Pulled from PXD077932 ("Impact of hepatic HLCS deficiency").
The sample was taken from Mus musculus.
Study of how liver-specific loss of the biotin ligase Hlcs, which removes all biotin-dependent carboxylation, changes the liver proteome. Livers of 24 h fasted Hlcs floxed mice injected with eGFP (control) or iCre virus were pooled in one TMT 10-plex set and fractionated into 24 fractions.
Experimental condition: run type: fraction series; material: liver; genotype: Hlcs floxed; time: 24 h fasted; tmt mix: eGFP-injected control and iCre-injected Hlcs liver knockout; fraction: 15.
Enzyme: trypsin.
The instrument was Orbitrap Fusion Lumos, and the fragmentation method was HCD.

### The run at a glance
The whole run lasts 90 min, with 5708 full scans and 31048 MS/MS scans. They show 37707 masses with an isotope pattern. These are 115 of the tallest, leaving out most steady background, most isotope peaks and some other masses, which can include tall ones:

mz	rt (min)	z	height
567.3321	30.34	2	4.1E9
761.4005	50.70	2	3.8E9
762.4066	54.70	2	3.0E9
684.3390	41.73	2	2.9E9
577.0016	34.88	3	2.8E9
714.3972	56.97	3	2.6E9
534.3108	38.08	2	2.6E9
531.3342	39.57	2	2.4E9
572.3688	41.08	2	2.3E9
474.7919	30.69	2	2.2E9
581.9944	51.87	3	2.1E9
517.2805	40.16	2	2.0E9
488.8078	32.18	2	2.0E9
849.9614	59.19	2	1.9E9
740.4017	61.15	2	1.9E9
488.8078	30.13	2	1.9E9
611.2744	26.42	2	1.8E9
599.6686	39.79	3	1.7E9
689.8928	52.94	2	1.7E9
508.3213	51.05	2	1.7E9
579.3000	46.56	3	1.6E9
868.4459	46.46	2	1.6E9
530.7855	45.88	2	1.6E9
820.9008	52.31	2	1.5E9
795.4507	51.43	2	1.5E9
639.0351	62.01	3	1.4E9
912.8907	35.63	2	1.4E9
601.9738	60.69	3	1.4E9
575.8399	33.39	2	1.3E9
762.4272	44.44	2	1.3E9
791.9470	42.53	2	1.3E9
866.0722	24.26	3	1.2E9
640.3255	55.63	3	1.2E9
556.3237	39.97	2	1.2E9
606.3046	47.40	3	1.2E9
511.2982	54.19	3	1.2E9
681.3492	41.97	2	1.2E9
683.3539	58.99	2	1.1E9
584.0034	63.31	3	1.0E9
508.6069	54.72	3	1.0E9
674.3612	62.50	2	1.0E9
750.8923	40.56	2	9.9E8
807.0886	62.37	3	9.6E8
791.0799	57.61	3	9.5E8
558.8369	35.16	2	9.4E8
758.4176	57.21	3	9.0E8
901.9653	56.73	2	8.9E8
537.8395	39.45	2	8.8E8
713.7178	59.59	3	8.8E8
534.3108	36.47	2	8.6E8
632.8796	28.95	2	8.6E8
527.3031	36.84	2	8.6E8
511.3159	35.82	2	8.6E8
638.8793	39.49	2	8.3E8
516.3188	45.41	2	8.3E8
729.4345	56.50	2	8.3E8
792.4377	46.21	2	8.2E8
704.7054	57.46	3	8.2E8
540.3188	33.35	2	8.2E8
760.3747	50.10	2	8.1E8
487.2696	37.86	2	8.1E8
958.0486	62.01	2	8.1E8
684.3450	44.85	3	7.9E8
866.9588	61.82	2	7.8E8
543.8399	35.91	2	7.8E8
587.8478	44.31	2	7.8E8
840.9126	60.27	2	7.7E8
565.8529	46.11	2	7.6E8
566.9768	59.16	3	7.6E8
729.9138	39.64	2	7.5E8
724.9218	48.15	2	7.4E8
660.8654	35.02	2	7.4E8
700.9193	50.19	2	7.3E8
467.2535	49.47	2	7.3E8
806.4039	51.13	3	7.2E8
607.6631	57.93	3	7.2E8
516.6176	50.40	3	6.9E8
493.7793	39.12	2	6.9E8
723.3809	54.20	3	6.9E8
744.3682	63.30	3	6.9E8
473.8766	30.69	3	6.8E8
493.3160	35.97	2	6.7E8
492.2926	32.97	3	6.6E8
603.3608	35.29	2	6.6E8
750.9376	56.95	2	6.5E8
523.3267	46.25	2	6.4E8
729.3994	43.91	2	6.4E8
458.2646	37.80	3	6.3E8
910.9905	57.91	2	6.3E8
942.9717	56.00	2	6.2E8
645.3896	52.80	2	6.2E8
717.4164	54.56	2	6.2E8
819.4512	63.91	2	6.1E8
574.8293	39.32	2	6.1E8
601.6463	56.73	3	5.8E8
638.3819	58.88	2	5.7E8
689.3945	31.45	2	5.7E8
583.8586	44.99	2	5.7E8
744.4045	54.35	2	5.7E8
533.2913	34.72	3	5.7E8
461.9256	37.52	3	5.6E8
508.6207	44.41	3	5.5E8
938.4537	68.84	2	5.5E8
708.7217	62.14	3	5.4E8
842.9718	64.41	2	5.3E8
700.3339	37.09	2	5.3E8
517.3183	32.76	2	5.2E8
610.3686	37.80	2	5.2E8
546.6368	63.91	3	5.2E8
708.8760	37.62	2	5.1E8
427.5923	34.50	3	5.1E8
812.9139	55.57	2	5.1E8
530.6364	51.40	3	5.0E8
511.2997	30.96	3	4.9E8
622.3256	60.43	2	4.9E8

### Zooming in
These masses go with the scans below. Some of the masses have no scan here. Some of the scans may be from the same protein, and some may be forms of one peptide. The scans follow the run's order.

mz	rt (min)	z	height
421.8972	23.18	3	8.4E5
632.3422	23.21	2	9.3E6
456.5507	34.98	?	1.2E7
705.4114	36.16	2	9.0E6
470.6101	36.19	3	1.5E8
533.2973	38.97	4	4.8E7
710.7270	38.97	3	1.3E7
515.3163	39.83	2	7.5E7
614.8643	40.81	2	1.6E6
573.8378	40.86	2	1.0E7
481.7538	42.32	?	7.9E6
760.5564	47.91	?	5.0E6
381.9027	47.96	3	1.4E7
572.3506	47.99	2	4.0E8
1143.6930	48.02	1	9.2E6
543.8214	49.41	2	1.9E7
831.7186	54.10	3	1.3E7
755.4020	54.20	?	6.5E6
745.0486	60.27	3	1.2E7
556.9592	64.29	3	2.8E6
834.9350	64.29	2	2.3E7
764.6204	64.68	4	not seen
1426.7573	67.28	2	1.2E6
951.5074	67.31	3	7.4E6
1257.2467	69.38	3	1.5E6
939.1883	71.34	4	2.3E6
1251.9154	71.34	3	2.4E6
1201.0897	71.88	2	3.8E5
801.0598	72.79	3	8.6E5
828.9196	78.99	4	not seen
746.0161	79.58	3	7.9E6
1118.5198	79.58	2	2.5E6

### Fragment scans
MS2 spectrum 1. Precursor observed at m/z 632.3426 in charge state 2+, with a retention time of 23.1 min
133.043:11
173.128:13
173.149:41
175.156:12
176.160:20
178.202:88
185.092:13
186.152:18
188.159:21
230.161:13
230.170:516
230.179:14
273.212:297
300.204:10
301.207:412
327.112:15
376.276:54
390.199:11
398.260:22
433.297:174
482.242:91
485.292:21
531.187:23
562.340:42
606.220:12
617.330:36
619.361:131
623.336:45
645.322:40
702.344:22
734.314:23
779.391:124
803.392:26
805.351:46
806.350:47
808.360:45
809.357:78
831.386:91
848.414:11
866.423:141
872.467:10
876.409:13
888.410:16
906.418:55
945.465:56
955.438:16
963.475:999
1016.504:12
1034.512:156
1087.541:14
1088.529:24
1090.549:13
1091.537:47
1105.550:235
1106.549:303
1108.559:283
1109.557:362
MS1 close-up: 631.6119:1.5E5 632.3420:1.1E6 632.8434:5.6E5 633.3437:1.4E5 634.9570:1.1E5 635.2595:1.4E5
Matched peaks: y_7 963.475, whole tag 230.170, b_1 301.207, a_1 273.212, y_2 433.297, y_6 866.423, y_4 619.361, y_5 779.391, y_7^2 482.242, b_6 831.386, y_7-H2O 945.465, y_1 376.276, precursor-H2O^2 623.336, y_3 562.340, b_4 645.322, a_4 617.330, a_6 803.392, int PSC(+57.02)GE 531.187, b_2 398.260, b_5 702.344, b_3 485.292, b_7 888.410, int PS 185.092, y_6-H2O 848.414, C(cam) immonium 133.043, y_5^2 390.199
Leading candidate: (+229.16)-APSC(+57.02)GEGK(+229.16) - 99%

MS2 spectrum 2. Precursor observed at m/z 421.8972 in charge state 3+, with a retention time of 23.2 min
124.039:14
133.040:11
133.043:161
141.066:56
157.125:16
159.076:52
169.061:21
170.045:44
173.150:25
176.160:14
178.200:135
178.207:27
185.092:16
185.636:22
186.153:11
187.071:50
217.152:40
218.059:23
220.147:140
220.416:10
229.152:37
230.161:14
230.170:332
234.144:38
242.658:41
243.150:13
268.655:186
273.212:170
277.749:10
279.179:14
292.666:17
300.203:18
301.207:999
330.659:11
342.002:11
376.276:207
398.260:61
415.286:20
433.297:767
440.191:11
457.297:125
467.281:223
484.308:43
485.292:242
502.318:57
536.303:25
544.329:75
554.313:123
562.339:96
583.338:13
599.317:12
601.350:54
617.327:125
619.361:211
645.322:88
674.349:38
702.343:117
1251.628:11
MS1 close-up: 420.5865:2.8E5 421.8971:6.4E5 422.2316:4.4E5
Same neutral mass as scan 1, at another charge and at about the same time. The peaks in common include that scan's b_2, b_3, b_4, b_5, y_1, y_2, y_3 and y_4.
Matched peaks: b_1 301.207, y_2 433.297, whole tag 230.170, b_3 485.292, b_3-H2O 467.281, y_4 619.361, y_1 376.276, a_1 273.212, C(cam) immonium 133.043, a_4 617.327, a_3 457.297, b_5 702.343, y_3 562.339, b_4 645.322, y_3-H2O 544.329, b_2 398.260, y_4-H2O 601.350, int GE-CO 159.076, int GE 187.071, y_2^2 217.152, a_5 674.349, int C(+57.02)G 218.059, int GE-H2O 169.061, y_2-H2O 415.286, int PS 185.092
Leading candidate: (+229.16)-APSC(+57.02)GEGK(+229.16) - 99%

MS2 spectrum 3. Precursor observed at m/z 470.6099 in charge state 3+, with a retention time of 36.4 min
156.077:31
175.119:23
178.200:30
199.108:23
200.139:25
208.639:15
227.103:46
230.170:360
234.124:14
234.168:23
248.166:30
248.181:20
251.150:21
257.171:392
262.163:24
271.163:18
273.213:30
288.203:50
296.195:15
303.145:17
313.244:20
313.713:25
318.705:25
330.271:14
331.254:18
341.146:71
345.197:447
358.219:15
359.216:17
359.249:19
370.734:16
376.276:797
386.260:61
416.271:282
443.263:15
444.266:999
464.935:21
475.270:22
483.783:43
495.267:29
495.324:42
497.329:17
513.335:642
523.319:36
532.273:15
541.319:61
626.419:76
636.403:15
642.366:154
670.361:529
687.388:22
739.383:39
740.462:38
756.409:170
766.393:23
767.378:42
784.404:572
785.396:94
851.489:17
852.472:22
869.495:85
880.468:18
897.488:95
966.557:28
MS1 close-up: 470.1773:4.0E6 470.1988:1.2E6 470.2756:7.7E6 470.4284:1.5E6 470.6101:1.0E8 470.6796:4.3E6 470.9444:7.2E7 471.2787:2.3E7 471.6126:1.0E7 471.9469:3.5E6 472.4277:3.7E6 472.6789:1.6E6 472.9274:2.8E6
Matched peaks: b_2 444.266, y_1 376.276, y_2 513.335, b_5 784.404, b_4 670.361, b_1 345.197, y_2^2 257.171, whole tag 230.170, a_2 416.271, a_5 756.409, a_4 642.366, b_6 897.488, a_6 869.495, y_3 626.419, int PEN 341.146, b_3 541.319, int PE 227.103, y_6^2 483.783, b_5-NH3 767.378, y_2-H2O 495.324, y_4 740.462, y_6 966.557, y_3^2 313.713, int PE-CO 199.108, b_5-H2O 766.393, y_6-NH3^2 475.270, y_5-NH3 852.472, int LH 251.150, precursor-NH3^3 464.935, y_1-NH3 359.249, b_6-NH3 880.468, y_5-H2O 851.489, y_4^2 370.734
Leading candidate: (+229.16)-DVPENLHK(+229.16) - 99%

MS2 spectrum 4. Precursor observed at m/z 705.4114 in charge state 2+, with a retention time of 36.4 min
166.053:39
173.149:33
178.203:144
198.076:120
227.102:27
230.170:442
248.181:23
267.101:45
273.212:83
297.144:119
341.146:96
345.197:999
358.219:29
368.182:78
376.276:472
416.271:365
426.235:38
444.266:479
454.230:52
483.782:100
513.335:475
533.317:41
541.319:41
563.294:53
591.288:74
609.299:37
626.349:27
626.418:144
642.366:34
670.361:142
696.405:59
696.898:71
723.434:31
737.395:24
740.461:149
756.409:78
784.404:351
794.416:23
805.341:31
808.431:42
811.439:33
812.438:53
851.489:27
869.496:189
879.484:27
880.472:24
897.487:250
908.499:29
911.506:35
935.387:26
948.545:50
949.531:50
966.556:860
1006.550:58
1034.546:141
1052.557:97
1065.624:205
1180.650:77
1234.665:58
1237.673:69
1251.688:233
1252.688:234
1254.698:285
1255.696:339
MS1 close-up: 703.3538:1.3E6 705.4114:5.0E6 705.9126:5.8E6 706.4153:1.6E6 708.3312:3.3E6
Same neutral mass as scan 3, at another charge and at about the same time. Recurring here: that scan's b_5, b_6, y_1, y_2, y_3, y_4, y_6 and y_6^2.
Matched peaks: b_1 345.197, y_6 966.556, b_2 444.266, y_2 513.335, y_1 376.276, whole tag 230.170, a_2 416.271, b_5 784.404, b_6 897.487, y_7 1065.624, y_5 869.496, y_4 740.461, y_3 626.418, b_4 670.361, b_7 1034.546, y_6^2 483.782, int PEN 341.146, a_5 756.409, int PENLH 591.288, precursor-NH3^2 696.898, precursor-H2O^2 696.405, a_7 1006.550, int PENL 454.230, y_6-NH3 949.531, y_6-H2O 948.545, b_3 541.319, y_7^2 533.317, a_4 642.366, y_4-NH3 723.434, int PE 227.102, y_5-H2O 851.489, b_6-H2O 879.484
Leading candidate: (+229.16)-DVPENLHK(+229.16) - 99%

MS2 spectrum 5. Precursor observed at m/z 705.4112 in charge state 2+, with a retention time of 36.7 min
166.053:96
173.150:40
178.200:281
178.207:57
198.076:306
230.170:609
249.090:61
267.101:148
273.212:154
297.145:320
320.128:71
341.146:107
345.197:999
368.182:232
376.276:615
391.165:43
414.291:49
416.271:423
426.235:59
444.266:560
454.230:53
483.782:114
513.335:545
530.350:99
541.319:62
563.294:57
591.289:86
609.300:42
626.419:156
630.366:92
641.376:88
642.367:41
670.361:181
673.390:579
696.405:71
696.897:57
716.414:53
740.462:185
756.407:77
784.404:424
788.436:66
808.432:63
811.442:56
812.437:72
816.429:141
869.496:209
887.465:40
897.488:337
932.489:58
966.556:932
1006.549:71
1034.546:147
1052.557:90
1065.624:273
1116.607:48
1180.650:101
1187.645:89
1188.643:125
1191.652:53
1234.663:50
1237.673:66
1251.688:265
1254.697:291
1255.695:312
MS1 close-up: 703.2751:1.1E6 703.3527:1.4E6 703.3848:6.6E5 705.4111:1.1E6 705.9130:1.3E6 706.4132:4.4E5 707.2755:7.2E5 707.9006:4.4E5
The same neutral mass as scan 3, at another charge and at about the same time. The peaks in common include scan 3's b_5, b_6, y_1, y_2, y_3, y_4, y_6 and y_6^2.
Matched peaks: b_1 345.197, y_6 966.556, y_1 376.276, whole tag 230.170, b_2 444.266, y_2 513.335, b_5 784.404, a_2 416.271, b_6 897.488, y_7 1065.624, y_5 869.496, y_4 740.462, b_4 670.361, y_3 626.419, b_7 1034.546, y_6^2 483.782, int PEN 341.146, int PENLH 591.289, a_5 756.407, a_7 1006.549, precursor-H2O^2 696.405, b_3 541.319, precursor-NH3^2 696.897, int PENL 454.230, a_4 642.367
Leading candidate: (+229.16)-DVPENLHK(+229.16) - 99%

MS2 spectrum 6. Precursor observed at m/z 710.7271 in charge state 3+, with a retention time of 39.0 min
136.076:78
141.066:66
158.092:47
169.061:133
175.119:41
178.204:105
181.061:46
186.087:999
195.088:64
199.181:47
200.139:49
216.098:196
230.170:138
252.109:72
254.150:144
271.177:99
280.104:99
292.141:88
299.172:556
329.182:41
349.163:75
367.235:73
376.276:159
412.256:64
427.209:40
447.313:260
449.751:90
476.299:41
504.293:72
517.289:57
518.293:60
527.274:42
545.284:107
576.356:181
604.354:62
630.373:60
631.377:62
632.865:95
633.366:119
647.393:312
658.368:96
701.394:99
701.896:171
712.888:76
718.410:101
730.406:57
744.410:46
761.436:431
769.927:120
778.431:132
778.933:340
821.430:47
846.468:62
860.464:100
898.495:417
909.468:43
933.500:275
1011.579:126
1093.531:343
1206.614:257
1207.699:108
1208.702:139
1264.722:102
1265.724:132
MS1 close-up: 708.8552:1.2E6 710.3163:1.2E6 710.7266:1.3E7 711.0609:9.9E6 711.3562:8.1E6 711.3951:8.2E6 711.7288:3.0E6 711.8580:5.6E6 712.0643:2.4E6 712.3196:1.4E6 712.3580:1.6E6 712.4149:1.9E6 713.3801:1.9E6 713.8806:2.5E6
Matched peaks: b_2 186.087, b_3 299.172, y_5 761.436, y_6 898.495, y_4 647.393, y_2 447.313, y_3 576.356, y_1 376.276, int GPV 254.150, y_9+i 1208.702, whole tag 230.170, b_2-NH3 169.061, y_13^2 778.431, y_10+i 1265.724, y_7 1011.579, y_10^2+i 633.366, y_9 1207.699, int PGHGPV 545.284, y_10 1264.722, y_11^2 701.394, a_3 271.177, y_10^2 632.865, y_6^2 449.751, int PGH 292.141, Y immonium 136.076, int PGHG 349.163, int GPVI 367.235, int HN 252.109, int GH 195.088, b_4 412.256, y_9^2 604.354, y_4-NH3 630.373, a_2 158.092, y_5-NH3 744.410
Leading candidate: ANIIYPGHGPVIHNAEAK(+229.16) - 99%

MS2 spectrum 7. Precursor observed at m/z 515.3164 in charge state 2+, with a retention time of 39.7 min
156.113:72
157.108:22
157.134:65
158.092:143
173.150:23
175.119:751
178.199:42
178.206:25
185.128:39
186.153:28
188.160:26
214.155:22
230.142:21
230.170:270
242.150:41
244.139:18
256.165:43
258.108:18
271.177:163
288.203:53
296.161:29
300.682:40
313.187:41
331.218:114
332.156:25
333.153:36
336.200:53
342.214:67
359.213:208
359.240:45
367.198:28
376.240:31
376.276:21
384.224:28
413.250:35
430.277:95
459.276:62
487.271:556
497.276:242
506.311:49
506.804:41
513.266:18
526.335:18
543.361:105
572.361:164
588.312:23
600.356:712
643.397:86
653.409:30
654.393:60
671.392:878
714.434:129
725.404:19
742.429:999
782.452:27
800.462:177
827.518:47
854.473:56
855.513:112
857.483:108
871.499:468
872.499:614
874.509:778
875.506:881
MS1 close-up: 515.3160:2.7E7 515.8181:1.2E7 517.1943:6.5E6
Matched peaks: b_5 742.429, b_4 671.392, y_1 175.119, b_3 600.356, b_2 487.271, whole tag 230.170, b_1 359.213, a_3 572.361, y_2-NH3 271.177, y_1-NH3 158.092, a_5 714.434, a_1 331.218, b_6 855.513, y_5 543.361, y_4 430.277, a_4 643.397, y_3-NH3 342.214, int LA-CO 157.134, a_2 459.276, y_6-NH3 654.393, y_2 288.203, precursor-H2O^2 506.311, a_6 827.518, y_3 359.240, int LAA 256.165, int QLA 313.187, precursor-NH3^2 506.804, int QL 242.150, int LA 185.128, y_4-NH3 413.250, int QLAA 384.224, y_1-H2O 157.108, int QL-CO 214.155, b_5-NH3 725.404, y_5-NH3 526.335
Leading candidate: (+229.16)-EQLAALR - 99%

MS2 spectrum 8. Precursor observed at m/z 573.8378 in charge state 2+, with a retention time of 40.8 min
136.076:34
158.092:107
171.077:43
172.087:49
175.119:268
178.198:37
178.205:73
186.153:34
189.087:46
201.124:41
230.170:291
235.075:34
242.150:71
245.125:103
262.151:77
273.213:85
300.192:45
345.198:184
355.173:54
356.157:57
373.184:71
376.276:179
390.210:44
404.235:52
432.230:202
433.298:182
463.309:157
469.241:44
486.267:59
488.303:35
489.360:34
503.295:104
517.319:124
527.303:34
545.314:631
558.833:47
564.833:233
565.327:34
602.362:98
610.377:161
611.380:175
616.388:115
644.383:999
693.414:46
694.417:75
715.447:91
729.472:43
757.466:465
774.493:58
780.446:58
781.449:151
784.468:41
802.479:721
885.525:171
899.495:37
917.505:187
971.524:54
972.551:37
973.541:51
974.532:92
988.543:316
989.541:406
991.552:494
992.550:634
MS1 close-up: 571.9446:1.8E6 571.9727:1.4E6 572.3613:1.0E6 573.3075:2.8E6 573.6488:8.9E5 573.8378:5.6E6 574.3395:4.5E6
Matched peaks: b_4 644.383, y_7 802.479, b_3 545.314, b_5 757.466, whole tag 230.170, y_1 175.119, precursor-H2O^2 564.833, b_2 432.230, b_1 345.198, b_6 885.525, a_3 517.319, a_4 616.388, y_1-NH3 158.092, y_4 503.295, y_2-NH3 245.125, y_5 602.362, y_6 715.447, y_2 262.151, y_3-NH3 373.184, int LQ 242.150, y_4-NH3 486.267, a_2 404.235, int SLV 300.192, y_3 390.210, a_5 729.472, int SL 201.124, y_7-H2O 784.468, b_7 972.551, b_3-H2O 527.303, precursor-NH3^2 565.327
Leading candidate: (+229.16)-DSLVLQSR - 99%

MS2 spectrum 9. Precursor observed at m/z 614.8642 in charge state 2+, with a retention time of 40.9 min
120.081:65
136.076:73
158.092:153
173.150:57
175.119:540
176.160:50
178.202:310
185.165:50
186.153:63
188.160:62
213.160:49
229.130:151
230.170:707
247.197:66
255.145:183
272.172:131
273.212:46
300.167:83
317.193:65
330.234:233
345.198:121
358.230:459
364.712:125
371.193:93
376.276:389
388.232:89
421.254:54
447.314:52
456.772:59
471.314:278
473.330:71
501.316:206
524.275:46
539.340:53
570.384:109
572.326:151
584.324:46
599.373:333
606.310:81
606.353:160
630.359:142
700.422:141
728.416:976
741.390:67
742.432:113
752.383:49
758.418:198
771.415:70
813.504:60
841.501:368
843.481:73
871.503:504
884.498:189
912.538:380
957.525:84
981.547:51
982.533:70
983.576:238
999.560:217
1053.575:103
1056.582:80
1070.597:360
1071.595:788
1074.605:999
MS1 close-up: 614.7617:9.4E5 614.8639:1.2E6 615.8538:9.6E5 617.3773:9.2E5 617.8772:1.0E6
Matched peaks: b_4 728.416, whole tag 230.170, y_1 175.119, y_8 871.503, b_1 358.230, b_6 912.538, b_5 841.501, b_3 599.373, b_2 471.314, b_7 983.576, a_1 330.234, y_5 501.316, y_7 758.418, precursor-NH3^2 606.353, y_1-NH3 158.092, y_2-NH3 229.130, y_6 630.359, a_4 700.422, int LQE 371.193, y_4 388.232, y_3-NH3 300.167, y_7-NH3 741.390, y_3 317.193, a_5 813.504
Leading candidate: (+229.16)-QLQEIAAAR - 99%

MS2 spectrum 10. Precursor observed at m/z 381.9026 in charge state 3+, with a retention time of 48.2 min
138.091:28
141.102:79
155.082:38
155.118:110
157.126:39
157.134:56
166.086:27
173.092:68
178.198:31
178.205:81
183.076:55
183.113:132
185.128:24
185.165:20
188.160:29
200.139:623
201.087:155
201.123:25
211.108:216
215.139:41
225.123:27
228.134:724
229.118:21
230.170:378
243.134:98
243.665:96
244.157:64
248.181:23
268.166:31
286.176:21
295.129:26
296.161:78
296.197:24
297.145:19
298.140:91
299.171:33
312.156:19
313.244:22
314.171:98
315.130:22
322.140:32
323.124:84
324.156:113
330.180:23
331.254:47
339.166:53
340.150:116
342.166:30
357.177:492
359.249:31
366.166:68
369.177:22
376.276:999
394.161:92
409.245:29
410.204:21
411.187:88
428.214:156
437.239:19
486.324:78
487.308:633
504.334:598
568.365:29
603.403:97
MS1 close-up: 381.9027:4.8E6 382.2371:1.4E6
Matched peaks: y_1 376.276, b_2 228.134, y_2-NH3 487.308, a_2 200.139, y_2 504.334, b_3 357.177, whole tag 230.170, b_2-NH3 211.108, b_4 428.214, int EA 201.087, b_3-NH3 340.150, int LE 243.134, int LEA 314.171, y_3 603.403, b_4-NH3 411.187, y_2-H2O 486.324, int LEA-H2O 296.161, int EA-CO 173.092, y_2-NH3^2 244.157, int AI-CO 157.134, int EA-H2O 183.076, b_3-H2O 339.166, int LE-CO 215.139, y_1-NH3 359.249, int LE-H2O 225.123, int AI 185.128, b_4-H2O 410.204
Leading candidate: NLEAIVQK(+229.16) - 99%

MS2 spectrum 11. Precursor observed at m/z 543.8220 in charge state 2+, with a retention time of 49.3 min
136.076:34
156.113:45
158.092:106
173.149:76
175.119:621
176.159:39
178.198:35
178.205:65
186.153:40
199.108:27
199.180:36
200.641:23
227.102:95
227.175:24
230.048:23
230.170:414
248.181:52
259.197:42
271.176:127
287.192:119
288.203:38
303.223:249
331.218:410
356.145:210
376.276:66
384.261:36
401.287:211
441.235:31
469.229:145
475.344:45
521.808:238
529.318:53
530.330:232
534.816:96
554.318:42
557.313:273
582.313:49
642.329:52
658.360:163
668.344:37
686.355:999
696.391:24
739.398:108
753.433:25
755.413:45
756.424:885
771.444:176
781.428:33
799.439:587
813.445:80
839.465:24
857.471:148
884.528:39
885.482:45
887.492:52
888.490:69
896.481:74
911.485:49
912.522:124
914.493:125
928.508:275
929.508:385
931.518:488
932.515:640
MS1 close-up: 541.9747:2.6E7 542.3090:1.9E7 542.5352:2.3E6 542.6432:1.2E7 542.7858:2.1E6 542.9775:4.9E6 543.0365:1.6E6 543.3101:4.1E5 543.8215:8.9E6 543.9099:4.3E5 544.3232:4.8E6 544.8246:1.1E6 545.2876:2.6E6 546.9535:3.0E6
Matched peaks: b_4 686.355, y_6 756.424, y_1 175.119, b_5 799.439, whole tag 230.170, b_1 331.218, b_3 557.313, a_1 303.223, y_4 530.330, y_3 401.287, int PEE 356.145, a_5 771.444, a_4 658.360, int PEEL 469.229, y_2-NH3 271.176, b_6 912.522, y_6-NH3 739.398, y_1-NH3 158.092, precursor-H2O^2 534.816, int PE 227.102, a_3 529.318, int PEELL 582.313, a_6 884.528, y_2 288.203, b_4-H2O 668.344, int LL-CO 199.180, y_3-NH3 384.261, b_5-H2O 781.428, int PE-CO 199.108, int LL 227.175
Leading candidate: (+229.16)-TPEELLR - 98%

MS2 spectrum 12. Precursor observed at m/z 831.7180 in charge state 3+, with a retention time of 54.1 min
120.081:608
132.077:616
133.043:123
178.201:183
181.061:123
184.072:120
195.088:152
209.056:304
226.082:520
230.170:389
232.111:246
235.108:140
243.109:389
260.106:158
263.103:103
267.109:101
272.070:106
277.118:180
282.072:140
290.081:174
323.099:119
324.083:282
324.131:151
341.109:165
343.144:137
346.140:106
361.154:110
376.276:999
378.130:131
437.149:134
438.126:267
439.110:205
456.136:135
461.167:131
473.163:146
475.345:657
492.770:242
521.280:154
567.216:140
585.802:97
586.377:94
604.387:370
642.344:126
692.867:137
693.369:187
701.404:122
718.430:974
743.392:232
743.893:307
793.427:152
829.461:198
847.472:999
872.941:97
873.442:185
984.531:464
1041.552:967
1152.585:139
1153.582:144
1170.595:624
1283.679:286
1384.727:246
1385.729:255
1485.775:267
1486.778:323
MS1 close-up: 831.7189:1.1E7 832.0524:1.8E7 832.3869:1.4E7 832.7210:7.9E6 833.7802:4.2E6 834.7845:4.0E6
Matched peaks: y_5 847.472, y_1 376.276, y_4 718.430, y_7 1041.552, y_2 475.345, y_8 1170.595, F immonium 120.081, b_2-NH3 226.082, y_6 984.531, b_2 243.109, whole tag 230.170, y_3 604.387, y_11+i 1486.778, y_11^2+i 743.893, y_9 1283.679, y_11 1485.775, y_10+i 1385.729, y_10 1384.727, int C(+57.02)V-CO 232.111, y_6^2 492.770, y_11^2 743.392, y_5-H2O 829.461, y_10^2+i 693.369, y_13^2+i 873.442, int FE 277.118, int EC(+57.02) 290.081, b_3-NH3 341.109, int C(+57.02)V 260.106, y_7^2 521.280, int GH 195.088, int EGH 324.131, b_4 473.163, y_8-H2O+i 1153.582, int DF-CO 235.108, y_8-H2O 1152.585, int C(+57.02)VT-H2O 343.144, y_10^2 692.867, b_4-NH3 456.136, int FEC(+57.02) 437.149, int DDF 378.130, y_9^2 642.344, C(cam) immonium 133.043, y_4-NH3 701.404, int C(+57.02)VT 361.154, int EC(+57.02)-H2O 272.070, int DF 263.103, int HE 267.109, y_13^2 872.941, y_8^2 585.802, y_3-H2O 586.377
Leading candidate: NQDDFEC(+57.02)VTTLEGHENEVK(+229.16) - 99%

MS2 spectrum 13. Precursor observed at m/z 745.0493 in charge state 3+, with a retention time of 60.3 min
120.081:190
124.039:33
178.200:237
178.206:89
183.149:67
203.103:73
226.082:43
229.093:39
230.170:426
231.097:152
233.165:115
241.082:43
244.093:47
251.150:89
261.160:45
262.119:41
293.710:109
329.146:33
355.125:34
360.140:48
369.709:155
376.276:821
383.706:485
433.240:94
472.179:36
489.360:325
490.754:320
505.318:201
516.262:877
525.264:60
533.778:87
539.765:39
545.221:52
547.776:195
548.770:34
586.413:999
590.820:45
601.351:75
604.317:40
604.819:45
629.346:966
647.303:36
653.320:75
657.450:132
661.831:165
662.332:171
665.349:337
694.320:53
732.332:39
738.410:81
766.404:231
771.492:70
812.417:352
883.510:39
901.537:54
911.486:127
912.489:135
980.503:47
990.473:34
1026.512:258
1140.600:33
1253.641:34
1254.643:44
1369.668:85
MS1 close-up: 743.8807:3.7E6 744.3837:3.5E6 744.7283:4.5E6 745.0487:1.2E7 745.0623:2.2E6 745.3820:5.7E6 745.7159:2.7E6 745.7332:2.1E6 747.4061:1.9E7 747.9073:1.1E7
Matched peaks: b_4 629.346, b_3 516.262, y_1 376.276, b_5^2 383.706, whole tag 230.170, y_4 812.417, y_3 665.349, b_7^2 490.754, y_6 1026.512, b_5 766.404, y_2 505.318, b_8^2 547.776, F immonium 120.081, b_10^2+i 662.332, b_10^2 661.831, y_5+i 912.489, y_5 911.486, b_6^2 433.240, int LH 251.150, a_5 738.410, b_10-NH3^2 653.320, a_4 601.351, b_7 980.503, b_9^2+i 604.819, y_8+i 1254.643, b_9^2 604.317, y_8 1253.641, int VDN 329.146
Leading candidate: (+229.16)-NGDLHVDNIDVFC(+57.02)EK(+229.16) - 99%

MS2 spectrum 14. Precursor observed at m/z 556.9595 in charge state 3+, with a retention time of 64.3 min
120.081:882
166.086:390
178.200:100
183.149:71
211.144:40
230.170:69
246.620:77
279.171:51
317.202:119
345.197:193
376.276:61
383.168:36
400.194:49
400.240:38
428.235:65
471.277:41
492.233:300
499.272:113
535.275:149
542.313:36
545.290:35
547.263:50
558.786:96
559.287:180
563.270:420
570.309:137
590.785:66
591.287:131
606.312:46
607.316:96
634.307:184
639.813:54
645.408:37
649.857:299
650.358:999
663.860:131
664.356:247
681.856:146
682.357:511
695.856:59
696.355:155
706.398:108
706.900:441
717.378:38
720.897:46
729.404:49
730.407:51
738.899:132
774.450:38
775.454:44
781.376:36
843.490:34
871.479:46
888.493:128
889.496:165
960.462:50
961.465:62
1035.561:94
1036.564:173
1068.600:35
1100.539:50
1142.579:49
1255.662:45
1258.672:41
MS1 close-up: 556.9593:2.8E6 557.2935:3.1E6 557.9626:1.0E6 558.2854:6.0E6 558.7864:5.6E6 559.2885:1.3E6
Matched peaks: F immonium 120.081, b_3 563.270, y_1 166.086, b_2 492.233, b_1 345.197, b_4 634.307, a_3 535.275, b_4-CH4SO 570.309, y_7 888.493, a_1 317.202, b_3-CH4SO 499.272, y_8 1035.561, whole tag 230.170, b_8^2 590.785, b_2-CH4SO 428.235, b_10^2 695.856, y_2 279.171, int FNER 547.263, b_7-CH4SO 960.462, int NER 400.194, a_4 606.312, y_6 774.450, b_5-CH4SO 717.378, y_5 645.408, b_5 781.376, y_9-NH3^2 545.290
Leading candidate: (+229.16)-DM(+15.99)AAFNERPIIF - 99%

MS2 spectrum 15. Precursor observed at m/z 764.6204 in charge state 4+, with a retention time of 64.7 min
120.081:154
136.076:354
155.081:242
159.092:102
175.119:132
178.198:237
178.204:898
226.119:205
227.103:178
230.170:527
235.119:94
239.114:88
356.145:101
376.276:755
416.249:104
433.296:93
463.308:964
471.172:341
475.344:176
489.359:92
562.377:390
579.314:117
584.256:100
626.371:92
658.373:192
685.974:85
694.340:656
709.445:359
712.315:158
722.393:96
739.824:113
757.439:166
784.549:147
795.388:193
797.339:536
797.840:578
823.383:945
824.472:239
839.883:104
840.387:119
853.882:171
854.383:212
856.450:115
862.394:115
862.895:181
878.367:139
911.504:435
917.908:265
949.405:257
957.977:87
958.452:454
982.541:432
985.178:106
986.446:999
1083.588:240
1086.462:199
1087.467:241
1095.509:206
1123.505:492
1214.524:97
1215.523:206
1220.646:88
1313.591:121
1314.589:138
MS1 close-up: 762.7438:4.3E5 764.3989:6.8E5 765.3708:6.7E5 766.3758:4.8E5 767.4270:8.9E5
Matched peaks: b_5 986.446, y_2 463.308, b_4 823.383, y_1 376.276, b_3 694.340, b_10^2+i 797.840, b_10^2 797.339, whole tag 230.170, b_6 1123.505, a_5 958.452, y_6 911.504, y_7 982.541, y_3 562.377, y_4 709.445, Y immonium 136.076, int PEED 471.172, b_12^2 917.908, y_8 1083.588, y_5 824.472, b_11^2+i 854.383, a_6 1095.509, a_4 795.388, int PE 227.103, b_11^2 853.882, int PEEDLQ 712.315, F immonium 120.081, b_2 579.314, b_9^2 739.824, b_1 416.249, W immonium 159.092, int PEE 356.145, int PEEDL 584.256, y_11-H2O^2 722.393, int HP 235.119, int HT 239.114, y_9 1220.646, y_15-NH3^2 957.977
Leading candidate: (+229.16)-WYDEYHPEEDLQHTASDFVSK(+229.16) isolated at M+1 - 99%

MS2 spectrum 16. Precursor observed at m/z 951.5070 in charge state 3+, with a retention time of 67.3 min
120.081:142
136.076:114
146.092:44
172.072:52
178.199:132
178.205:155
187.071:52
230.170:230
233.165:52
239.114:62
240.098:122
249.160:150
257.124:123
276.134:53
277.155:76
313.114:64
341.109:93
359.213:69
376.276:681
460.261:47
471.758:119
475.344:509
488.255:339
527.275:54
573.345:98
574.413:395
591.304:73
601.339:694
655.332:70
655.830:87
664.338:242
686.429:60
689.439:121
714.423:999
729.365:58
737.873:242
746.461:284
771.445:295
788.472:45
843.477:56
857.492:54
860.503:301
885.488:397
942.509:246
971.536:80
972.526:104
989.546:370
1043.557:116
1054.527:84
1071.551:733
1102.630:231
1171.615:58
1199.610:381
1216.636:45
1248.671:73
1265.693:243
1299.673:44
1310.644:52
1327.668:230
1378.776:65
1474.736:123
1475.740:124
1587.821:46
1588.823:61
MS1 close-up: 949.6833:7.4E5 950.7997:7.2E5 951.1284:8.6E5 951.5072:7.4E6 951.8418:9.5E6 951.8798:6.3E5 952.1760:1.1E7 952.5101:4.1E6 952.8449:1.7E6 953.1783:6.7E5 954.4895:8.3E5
Matched peaks: b_4 714.423, b_8 1071.551, b_3 601.339, y_1 376.276, y_2 475.344, b_6 885.488, y_3 574.413, b_9 1199.610, y_7 989.546, b_2 488.255, y_6 860.503, b_5 771.445, y_5 746.461, b_7 942.509, y_9 1265.693, y_8 1102.630, b_10 1327.668, whole tag 230.170, int IY-CO 249.160, F immonium 120.081, b_11+i 1475.740, b_11 1474.736, int QQ 257.124, y_4 689.439, a_8 1043.557, Y immonium 136.076, y_7-NH3 972.526, a_3 573.345, b_8-NH3 1054.527, y_7-H2O 971.536, int IY 277.155, y_9-NH3 1248.671, b_1 359.213, y_10 1378.776, b_12+i 1588.823, a_4 686.429, a_9 1171.615, y_6-NH3 843.477, a_6 857.492, int QF 276.134, int GN 172.072, b_10-NH3 1310.644, int GE 187.071, a_2 460.261, b_12 1587.821, a_10 1299.673
Leading candidate: (+229.16)-EEIIGNGEQQFIYIENGDVVK(+229.16) - 99%

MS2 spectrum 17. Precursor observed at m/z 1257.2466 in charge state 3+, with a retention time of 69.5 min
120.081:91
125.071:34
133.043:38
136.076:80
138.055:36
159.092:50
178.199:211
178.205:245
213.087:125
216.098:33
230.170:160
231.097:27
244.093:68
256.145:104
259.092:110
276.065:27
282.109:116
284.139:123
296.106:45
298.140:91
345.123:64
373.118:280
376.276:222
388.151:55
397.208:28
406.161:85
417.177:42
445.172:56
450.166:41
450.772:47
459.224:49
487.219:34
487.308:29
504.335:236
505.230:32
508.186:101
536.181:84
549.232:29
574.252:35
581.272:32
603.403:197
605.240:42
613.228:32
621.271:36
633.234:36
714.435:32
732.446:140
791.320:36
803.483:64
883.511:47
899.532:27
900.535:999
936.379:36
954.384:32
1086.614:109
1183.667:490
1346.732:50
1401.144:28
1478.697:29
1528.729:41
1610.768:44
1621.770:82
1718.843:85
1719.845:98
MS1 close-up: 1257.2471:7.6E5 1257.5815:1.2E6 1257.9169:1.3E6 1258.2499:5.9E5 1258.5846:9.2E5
Matched peaks: y_6 900.535, y_8 1183.667, int PDC(+57.02) 373.118, y_2 504.335, y_1 376.276, y_3 603.403, whole tag 230.170, y_4 732.446, int PD 213.087, int PW 284.139, b_2 259.092, y_7 1086.614, int PW-CO 256.145, y_12+i 1719.845, int PAE 298.140, F immonium 120.081, b_3 406.161, y_12 1718.843, int PDC(+57.02)Y 536.181, Y immonium 136.076, int DQ 244.093, y_5 803.483, b_3-H2O 388.151, y_9 1346.732, W immonium 159.092, y_6-NH3 883.511, y_6^2 450.772, int SSQM(+15.99) 450.166, C(cam) immonium 133.043, int PDC(+57.02)YP 633.234, b_8-H2O 936.379, b_5-H2O 574.252, b_4-H2O 487.219, int SQ 216.098, int PWPAE 581.272, b_8 954.384, b_4 505.230, y_4-H2O 714.435, y_2-NH3 487.308, int PAEV 397.208, int DC(+57.02) 276.065, a_2 231.097
Leading candidate: EEFVSSQM(+15.99)YSTNYDQILPDC(+57.02)YPWPAEVQK(+229.16) - 99%

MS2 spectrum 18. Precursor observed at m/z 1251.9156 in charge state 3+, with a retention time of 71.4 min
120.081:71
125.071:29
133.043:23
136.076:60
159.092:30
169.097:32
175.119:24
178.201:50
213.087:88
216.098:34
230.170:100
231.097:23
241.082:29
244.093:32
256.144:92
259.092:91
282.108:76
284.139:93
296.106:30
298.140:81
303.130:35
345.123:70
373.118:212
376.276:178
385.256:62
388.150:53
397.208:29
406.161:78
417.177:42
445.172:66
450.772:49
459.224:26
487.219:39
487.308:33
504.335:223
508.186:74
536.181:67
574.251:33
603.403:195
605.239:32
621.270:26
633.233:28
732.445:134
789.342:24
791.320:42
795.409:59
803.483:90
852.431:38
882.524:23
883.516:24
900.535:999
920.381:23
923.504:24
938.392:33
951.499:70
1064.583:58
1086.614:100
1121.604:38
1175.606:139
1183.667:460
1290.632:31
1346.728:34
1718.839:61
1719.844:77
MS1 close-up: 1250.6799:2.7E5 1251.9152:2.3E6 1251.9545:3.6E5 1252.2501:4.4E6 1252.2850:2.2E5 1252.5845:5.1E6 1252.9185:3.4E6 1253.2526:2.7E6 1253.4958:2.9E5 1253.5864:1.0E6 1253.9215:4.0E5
Compared with scan 17, this peptide measures about 15.99 Da lighter. Shared peaks include scan 17's y_4, y_5, y_6, y_6^2, y_7, y_8, y_9 and y_12. Moved by the same mass: scan 17's b_8 to 938.392.
Matched peaks: y_6 900.535, y_8 1183.667, y_2 504.335, int PDC(+57.02) 373.118, y_3 603.403, y_1 376.276, y_4 732.445, whole tag 230.170, y_7 1086.614, int PW 284.139, int PW-CO 256.144, b_2 259.092, y_5 803.483, int PD 213.087, int PAE 298.140, b_3 406.161, y_12+i 1719.844, F immonium 120.081, int PDC(+57.02)Y 536.181, y_12 1718.839, Y immonium 136.076, b_3-H2O 388.150, y_6^2 450.772, b_4-H2O 487.219, int SSQ 303.130, y_9 1346.728, int SQ 216.098, b_8 938.392, y_2-NH3 487.308, b_5-H2O 574.251, int PA 169.097, int DQ 244.093, W immonium 159.092, int PAEV 397.208, b_2-H2O 241.082, int PDC(+57.02)YP 633.233, y_6-NH3 883.516, b_7-H2O 789.342, y_6-H2O 882.524, C(cam) immonium 133.043, b_8-H2O 920.381, a_2 231.097
Leading candidate: EEFVSSQMYSTNYDQILPDC(+57.02)YPWPAEVQK(+229.16) - 90%

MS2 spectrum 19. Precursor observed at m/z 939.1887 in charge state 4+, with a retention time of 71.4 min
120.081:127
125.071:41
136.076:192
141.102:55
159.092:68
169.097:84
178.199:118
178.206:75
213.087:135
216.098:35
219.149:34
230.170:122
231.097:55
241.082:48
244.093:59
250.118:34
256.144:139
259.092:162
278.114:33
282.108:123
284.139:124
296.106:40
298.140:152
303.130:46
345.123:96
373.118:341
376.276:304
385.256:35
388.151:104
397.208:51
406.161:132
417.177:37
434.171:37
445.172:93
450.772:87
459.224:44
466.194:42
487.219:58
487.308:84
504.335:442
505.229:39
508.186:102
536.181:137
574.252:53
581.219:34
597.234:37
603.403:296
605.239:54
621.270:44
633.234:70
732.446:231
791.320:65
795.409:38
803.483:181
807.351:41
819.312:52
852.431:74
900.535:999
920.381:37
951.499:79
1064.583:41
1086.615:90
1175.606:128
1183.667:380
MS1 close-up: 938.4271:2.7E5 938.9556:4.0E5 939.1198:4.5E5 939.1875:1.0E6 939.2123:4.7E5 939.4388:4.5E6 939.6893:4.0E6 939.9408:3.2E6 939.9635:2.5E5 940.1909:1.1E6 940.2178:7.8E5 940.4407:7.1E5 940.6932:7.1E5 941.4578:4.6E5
Same neutral mass as scan 18, in a different charge state and at about the same time. Recurring here: that scan's y_2, y_3, y_4, y_5, y_6, y_6^2, y_7 and y_8.
Matched peaks: y_6 900.535, y_2 504.335, y_8 1183.667, int PDC(+57.02) 373.118, y_1 376.276, y_3 603.403, y_4 732.446, Y immonium 136.076, y_5 803.483, b_2 259.092, int PAE 298.140, int PW-CO 256.144, int PDC(+57.02)Y 536.181, int PD 213.087, b_3 406.161, F immonium 120.081, int PW 284.139, whole tag 230.170, b_3-H2O 388.151, y_7 1086.615, y_6^2 450.772, y_2-NH3 487.308, int PA 169.097, int PDC(+57.02)YP 633.234, W immonium 159.092, int DQ 244.093, b_4-H2O 487.219, a_2 231.097, int PA-CO 141.102, b_5-H2O 574.252, int PDC(+57.02)YPW 819.312, int PAEV 397.208, b_2-H2O 241.082, int SSQ 303.130, int YSTN 466.194, b_7 807.351, b_4 505.229, int SSQM 434.171, b_8-H2O 920.381, int SQ 216.098, int NY-CO 250.118, int NY 278.114
Leading candidate: EEFVSSQMYSTNYDQILPDC(+57.02)YPWPAEVQK(+229.16) - 90%

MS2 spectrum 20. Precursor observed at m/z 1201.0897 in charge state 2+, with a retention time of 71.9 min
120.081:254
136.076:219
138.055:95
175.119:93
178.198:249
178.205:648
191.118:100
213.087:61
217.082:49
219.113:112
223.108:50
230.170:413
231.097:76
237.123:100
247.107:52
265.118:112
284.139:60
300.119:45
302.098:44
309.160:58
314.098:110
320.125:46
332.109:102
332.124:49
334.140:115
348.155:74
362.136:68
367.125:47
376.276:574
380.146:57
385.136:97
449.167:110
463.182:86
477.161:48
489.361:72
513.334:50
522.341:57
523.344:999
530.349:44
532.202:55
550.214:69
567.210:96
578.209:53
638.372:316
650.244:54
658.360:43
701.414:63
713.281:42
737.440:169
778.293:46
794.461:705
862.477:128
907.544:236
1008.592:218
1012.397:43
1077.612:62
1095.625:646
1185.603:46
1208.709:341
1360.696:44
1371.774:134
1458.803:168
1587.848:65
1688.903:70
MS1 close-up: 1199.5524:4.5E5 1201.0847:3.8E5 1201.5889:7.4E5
Matched peaks: y_2 523.344, y_5 794.461, y_8 1095.625, y_1 376.276, whole tag 230.170, y_9 1208.709, y_3 638.372, F immonium 120.081, y_6 907.544, Y immonium 136.076, y_7 1008.592, y_4 737.440, y_11 1458.803, y_10 1371.774, b_3 334.140, int TY 265.118, b_2 219.113, b_4 449.167, int DDT-H2O 314.098, int DDT 332.109, a_2 191.118, int TY-CO 237.123, int TE 231.097, y_13 1688.903, b_5 550.214, int DTY-H2O 362.136, y_12 1587.848, y_8-H2O 1077.612, int TE-H2O 213.087, int DTY 380.146, b_5-H2O 532.202, int TY-H2O 247.107, int DT 217.082, int ADD 302.098, b_9-H2O 1012.397, b_6 713.281
Leading candidate: FADDTYTESYISTIGVDFK(+229.16) - 99%

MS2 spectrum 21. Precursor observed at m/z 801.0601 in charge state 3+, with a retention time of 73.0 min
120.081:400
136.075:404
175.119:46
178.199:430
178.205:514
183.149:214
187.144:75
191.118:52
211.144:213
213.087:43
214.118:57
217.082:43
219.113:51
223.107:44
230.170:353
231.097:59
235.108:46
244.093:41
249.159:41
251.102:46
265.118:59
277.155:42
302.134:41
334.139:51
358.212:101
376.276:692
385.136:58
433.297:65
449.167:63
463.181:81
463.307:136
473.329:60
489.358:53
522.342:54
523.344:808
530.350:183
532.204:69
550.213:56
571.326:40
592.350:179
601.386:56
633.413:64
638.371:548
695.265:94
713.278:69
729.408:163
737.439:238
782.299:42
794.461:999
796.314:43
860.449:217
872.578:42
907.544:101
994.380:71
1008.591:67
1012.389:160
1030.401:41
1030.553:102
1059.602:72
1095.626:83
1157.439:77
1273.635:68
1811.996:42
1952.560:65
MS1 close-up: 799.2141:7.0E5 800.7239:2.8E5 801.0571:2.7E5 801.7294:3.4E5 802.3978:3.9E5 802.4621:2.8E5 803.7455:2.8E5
The same neutral mass as scan 20, in a different charge state. Recurring here: that scan's y_1, y_2, y_3, y_4, y_5, y_6, y_7 and y_8.
Matched peaks: y_5 794.461, y_2 523.344, y_1 376.276, y_3 638.371, Y immonium 136.075, F immonium 120.081, whole tag 230.170, y_4 737.439, b_9-H2O 1012.389, y_6 907.544, b_6-H2O 695.265, y_8 1095.626, b_5-H2O 532.204, b_6 713.278, y_7 1008.591, b_4 449.167, int TE 231.097, int TY 265.118, b_5 550.213, a_2 191.118, b_2 219.113, b_3 334.139, int SY 251.102, int SY-CO 223.107, b_7-H2O 796.314, int TE-H2O 213.087, int DT 217.082, int YI 277.155, int YI-CO 249.159, b_9 1030.401
Leading candidate: FADDTYTESYISTIGVDFK(+229.16) - 99%

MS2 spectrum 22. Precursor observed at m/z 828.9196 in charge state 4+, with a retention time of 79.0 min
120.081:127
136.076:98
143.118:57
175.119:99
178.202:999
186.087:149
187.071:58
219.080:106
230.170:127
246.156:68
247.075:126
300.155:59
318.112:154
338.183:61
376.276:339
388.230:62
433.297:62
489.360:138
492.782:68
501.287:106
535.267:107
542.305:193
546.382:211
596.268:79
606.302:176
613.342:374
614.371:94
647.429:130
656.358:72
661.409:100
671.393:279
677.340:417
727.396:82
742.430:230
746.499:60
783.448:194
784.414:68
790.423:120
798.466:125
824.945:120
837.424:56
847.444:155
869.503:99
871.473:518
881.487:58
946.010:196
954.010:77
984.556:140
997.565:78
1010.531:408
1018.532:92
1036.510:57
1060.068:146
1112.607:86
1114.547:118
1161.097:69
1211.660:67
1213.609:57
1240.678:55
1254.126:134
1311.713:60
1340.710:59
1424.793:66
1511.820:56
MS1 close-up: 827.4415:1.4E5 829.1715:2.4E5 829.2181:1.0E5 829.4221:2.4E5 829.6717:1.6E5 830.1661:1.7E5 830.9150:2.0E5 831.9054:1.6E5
Matched peaks: no ion series assigned
Leading candidate: no reliable match

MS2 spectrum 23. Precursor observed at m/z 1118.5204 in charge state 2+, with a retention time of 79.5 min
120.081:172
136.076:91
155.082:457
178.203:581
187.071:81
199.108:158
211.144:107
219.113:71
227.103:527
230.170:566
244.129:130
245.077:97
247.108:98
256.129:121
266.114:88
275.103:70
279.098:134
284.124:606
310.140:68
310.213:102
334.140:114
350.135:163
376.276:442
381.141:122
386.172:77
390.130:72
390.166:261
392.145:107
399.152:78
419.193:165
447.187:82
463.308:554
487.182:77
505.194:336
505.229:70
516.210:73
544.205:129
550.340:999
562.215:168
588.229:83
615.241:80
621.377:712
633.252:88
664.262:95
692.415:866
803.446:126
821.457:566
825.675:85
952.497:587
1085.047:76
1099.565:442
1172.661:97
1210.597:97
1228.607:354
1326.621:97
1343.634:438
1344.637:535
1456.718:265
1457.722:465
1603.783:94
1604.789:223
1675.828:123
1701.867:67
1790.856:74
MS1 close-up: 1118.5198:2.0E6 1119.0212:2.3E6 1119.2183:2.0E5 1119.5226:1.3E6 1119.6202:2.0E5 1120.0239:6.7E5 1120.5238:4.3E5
Matched peaks: y_3 550.340, y_5 692.415, y_4 621.377, b_3 284.124, y_7 952.497, whole tag 230.170, y_6 821.457, y_2 463.308, y_10+i 1344.637, int PE 227.103, y_11+i 1457.722, b_2 155.082, y_8 1099.565, y_1 376.276, y_10 1343.634, y_9 1228.607, int PEYD 505.194, y_11 1456.718, int PEY 390.166, F immonium 120.081, b_5 562.215, a_4 419.193, int YDA 350.135, int PE-CO 199.108, int YD 279.098, b_5-H2O 544.205, y_6-H2O 803.446, a_3 256.129, int DAF 334.140, int DEF 392.145, y_9-H2O 1210.597, int DE 245.077, y_10-NH3 1326.621, y_12 1603.783, Y immonium 136.076, b_6 633.252, b_3-H2O 266.114, b_4 447.187, int DA 187.071, b_6-H2O 615.241, int AF 219.113, int FLDE 505.229
Leading candidate: GPEYDAFLDEFMEAASSK(+229.16) - 99%

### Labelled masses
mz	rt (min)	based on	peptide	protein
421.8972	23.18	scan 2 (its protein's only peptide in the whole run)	(+229.16)-APSC(+57.02)GEGK(+229.16)	Ciapin1 (rests on one peptide)
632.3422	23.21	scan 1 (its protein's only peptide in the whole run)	(+229.16)-APSC(+57.02)GEGK(+229.16)	Ciapin1 (rests on one peptide)
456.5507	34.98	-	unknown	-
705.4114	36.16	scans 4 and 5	(+229.16)-DVPENLHK(+229.16)	Lactb2
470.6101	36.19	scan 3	(+229.16)-DVPENLHK(+229.16)	Lactb2
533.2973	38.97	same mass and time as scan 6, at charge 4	ANIIYPGHGPVIHNAEAK(+229.16)	Lactb2
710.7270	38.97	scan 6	ANIIYPGHGPVIHNAEAK(+229.16)	Lactb2
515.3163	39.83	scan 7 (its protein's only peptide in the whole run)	(+229.16)-EQLAALR	Atp5if1 (rests on one peptide)
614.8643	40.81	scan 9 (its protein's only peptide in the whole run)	(+229.16)-QLQEIAAAR	Gak (rests on one peptide)
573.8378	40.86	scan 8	(+229.16)-DSLVLQSR	Ciao1
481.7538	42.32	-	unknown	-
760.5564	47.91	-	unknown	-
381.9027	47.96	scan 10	NLEAIVQK(+229.16)	Me1
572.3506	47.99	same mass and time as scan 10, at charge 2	NLEAIVQK(+229.16)	Me1
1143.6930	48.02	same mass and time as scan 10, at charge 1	NLEAIVQK(+229.16)	Me1
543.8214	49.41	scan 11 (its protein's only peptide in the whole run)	(+229.16)-TPEELLR	Chmp2a (rests on one peptide)
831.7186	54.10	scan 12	NQDDFEC(+57.02)VTTLEGHENEVK(+229.16)	Ciao1
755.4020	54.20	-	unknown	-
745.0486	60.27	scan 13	(+229.16)-NGDLHVDNIDVFC(+57.02)EK(+229.16)	Amdhd1
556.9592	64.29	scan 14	(+229.16)-DM(+15.99)AAFNERPIIF	Me1
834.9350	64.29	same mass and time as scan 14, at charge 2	(+229.16)-DM(+15.99)AAFNERPIIF	Me1
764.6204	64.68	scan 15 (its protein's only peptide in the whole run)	(+229.16)-WYDEYHPEEDLQHTASDFVSK(+229.16) isolated at M+1	Pex5 (rests on one peptide)
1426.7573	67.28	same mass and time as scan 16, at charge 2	(+229.16)-EEIIGNGEQQFIYIENGDVVK(+229.16)	Lactb2
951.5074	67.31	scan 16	(+229.16)-EEIIGNGEQQFIYIENGDVVK(+229.16)	Lactb2
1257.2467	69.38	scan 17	EEFVSSQM(+15.99)YSTNYDQILPDC(+57.02)YPWPAEVQK(+229.16)	Me1
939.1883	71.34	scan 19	EEFVSSQMYSTNYDQILPDC(+57.02)YPWPAEVQK(+229.16)	Me1
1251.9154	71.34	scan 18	EEFVSSQMYSTNYDQILPDC(+57.02)YPWPAEVQK(+229.16)	Me1
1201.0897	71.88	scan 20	FADDTYTESYISTIGVDFK(+229.16)	Rab1a (or a close relative)
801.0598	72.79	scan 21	FADDTYTESYISTIGVDFK(+229.16)	Rab1a (or a close relative)
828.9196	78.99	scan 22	unknown	-
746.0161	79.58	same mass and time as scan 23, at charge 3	GPEYDAFLDEFMEAASSK(+229.16)	Me1
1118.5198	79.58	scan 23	GPEYDAFLDEFMEAASSK(+229.16)	Me1

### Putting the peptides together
- Scans 3, 4, 5, 6 and 16: 3 peptides of Endoribonuclease LACTB2 (Lactb2, Q99KR3). These scans cover residues 111-131, 192-209 and 248-255 of its 288 residues.
- Scans 8 and 12: 2 peptides of Probable cytosolic iron-sulfur protein assembly protein CIAO1 (Ciao1, Q99KN2). These scans cover residues 3-10 and 91-109 of its 339 residues.
- Scans 10, 14, 17, 18, 19 and 23: 4 peptides of NADP-dependent malic enzyme (Me1, P06801). These scans cover residues 218-235, 363-370, 393-404 and 537-565 of its 572 residues.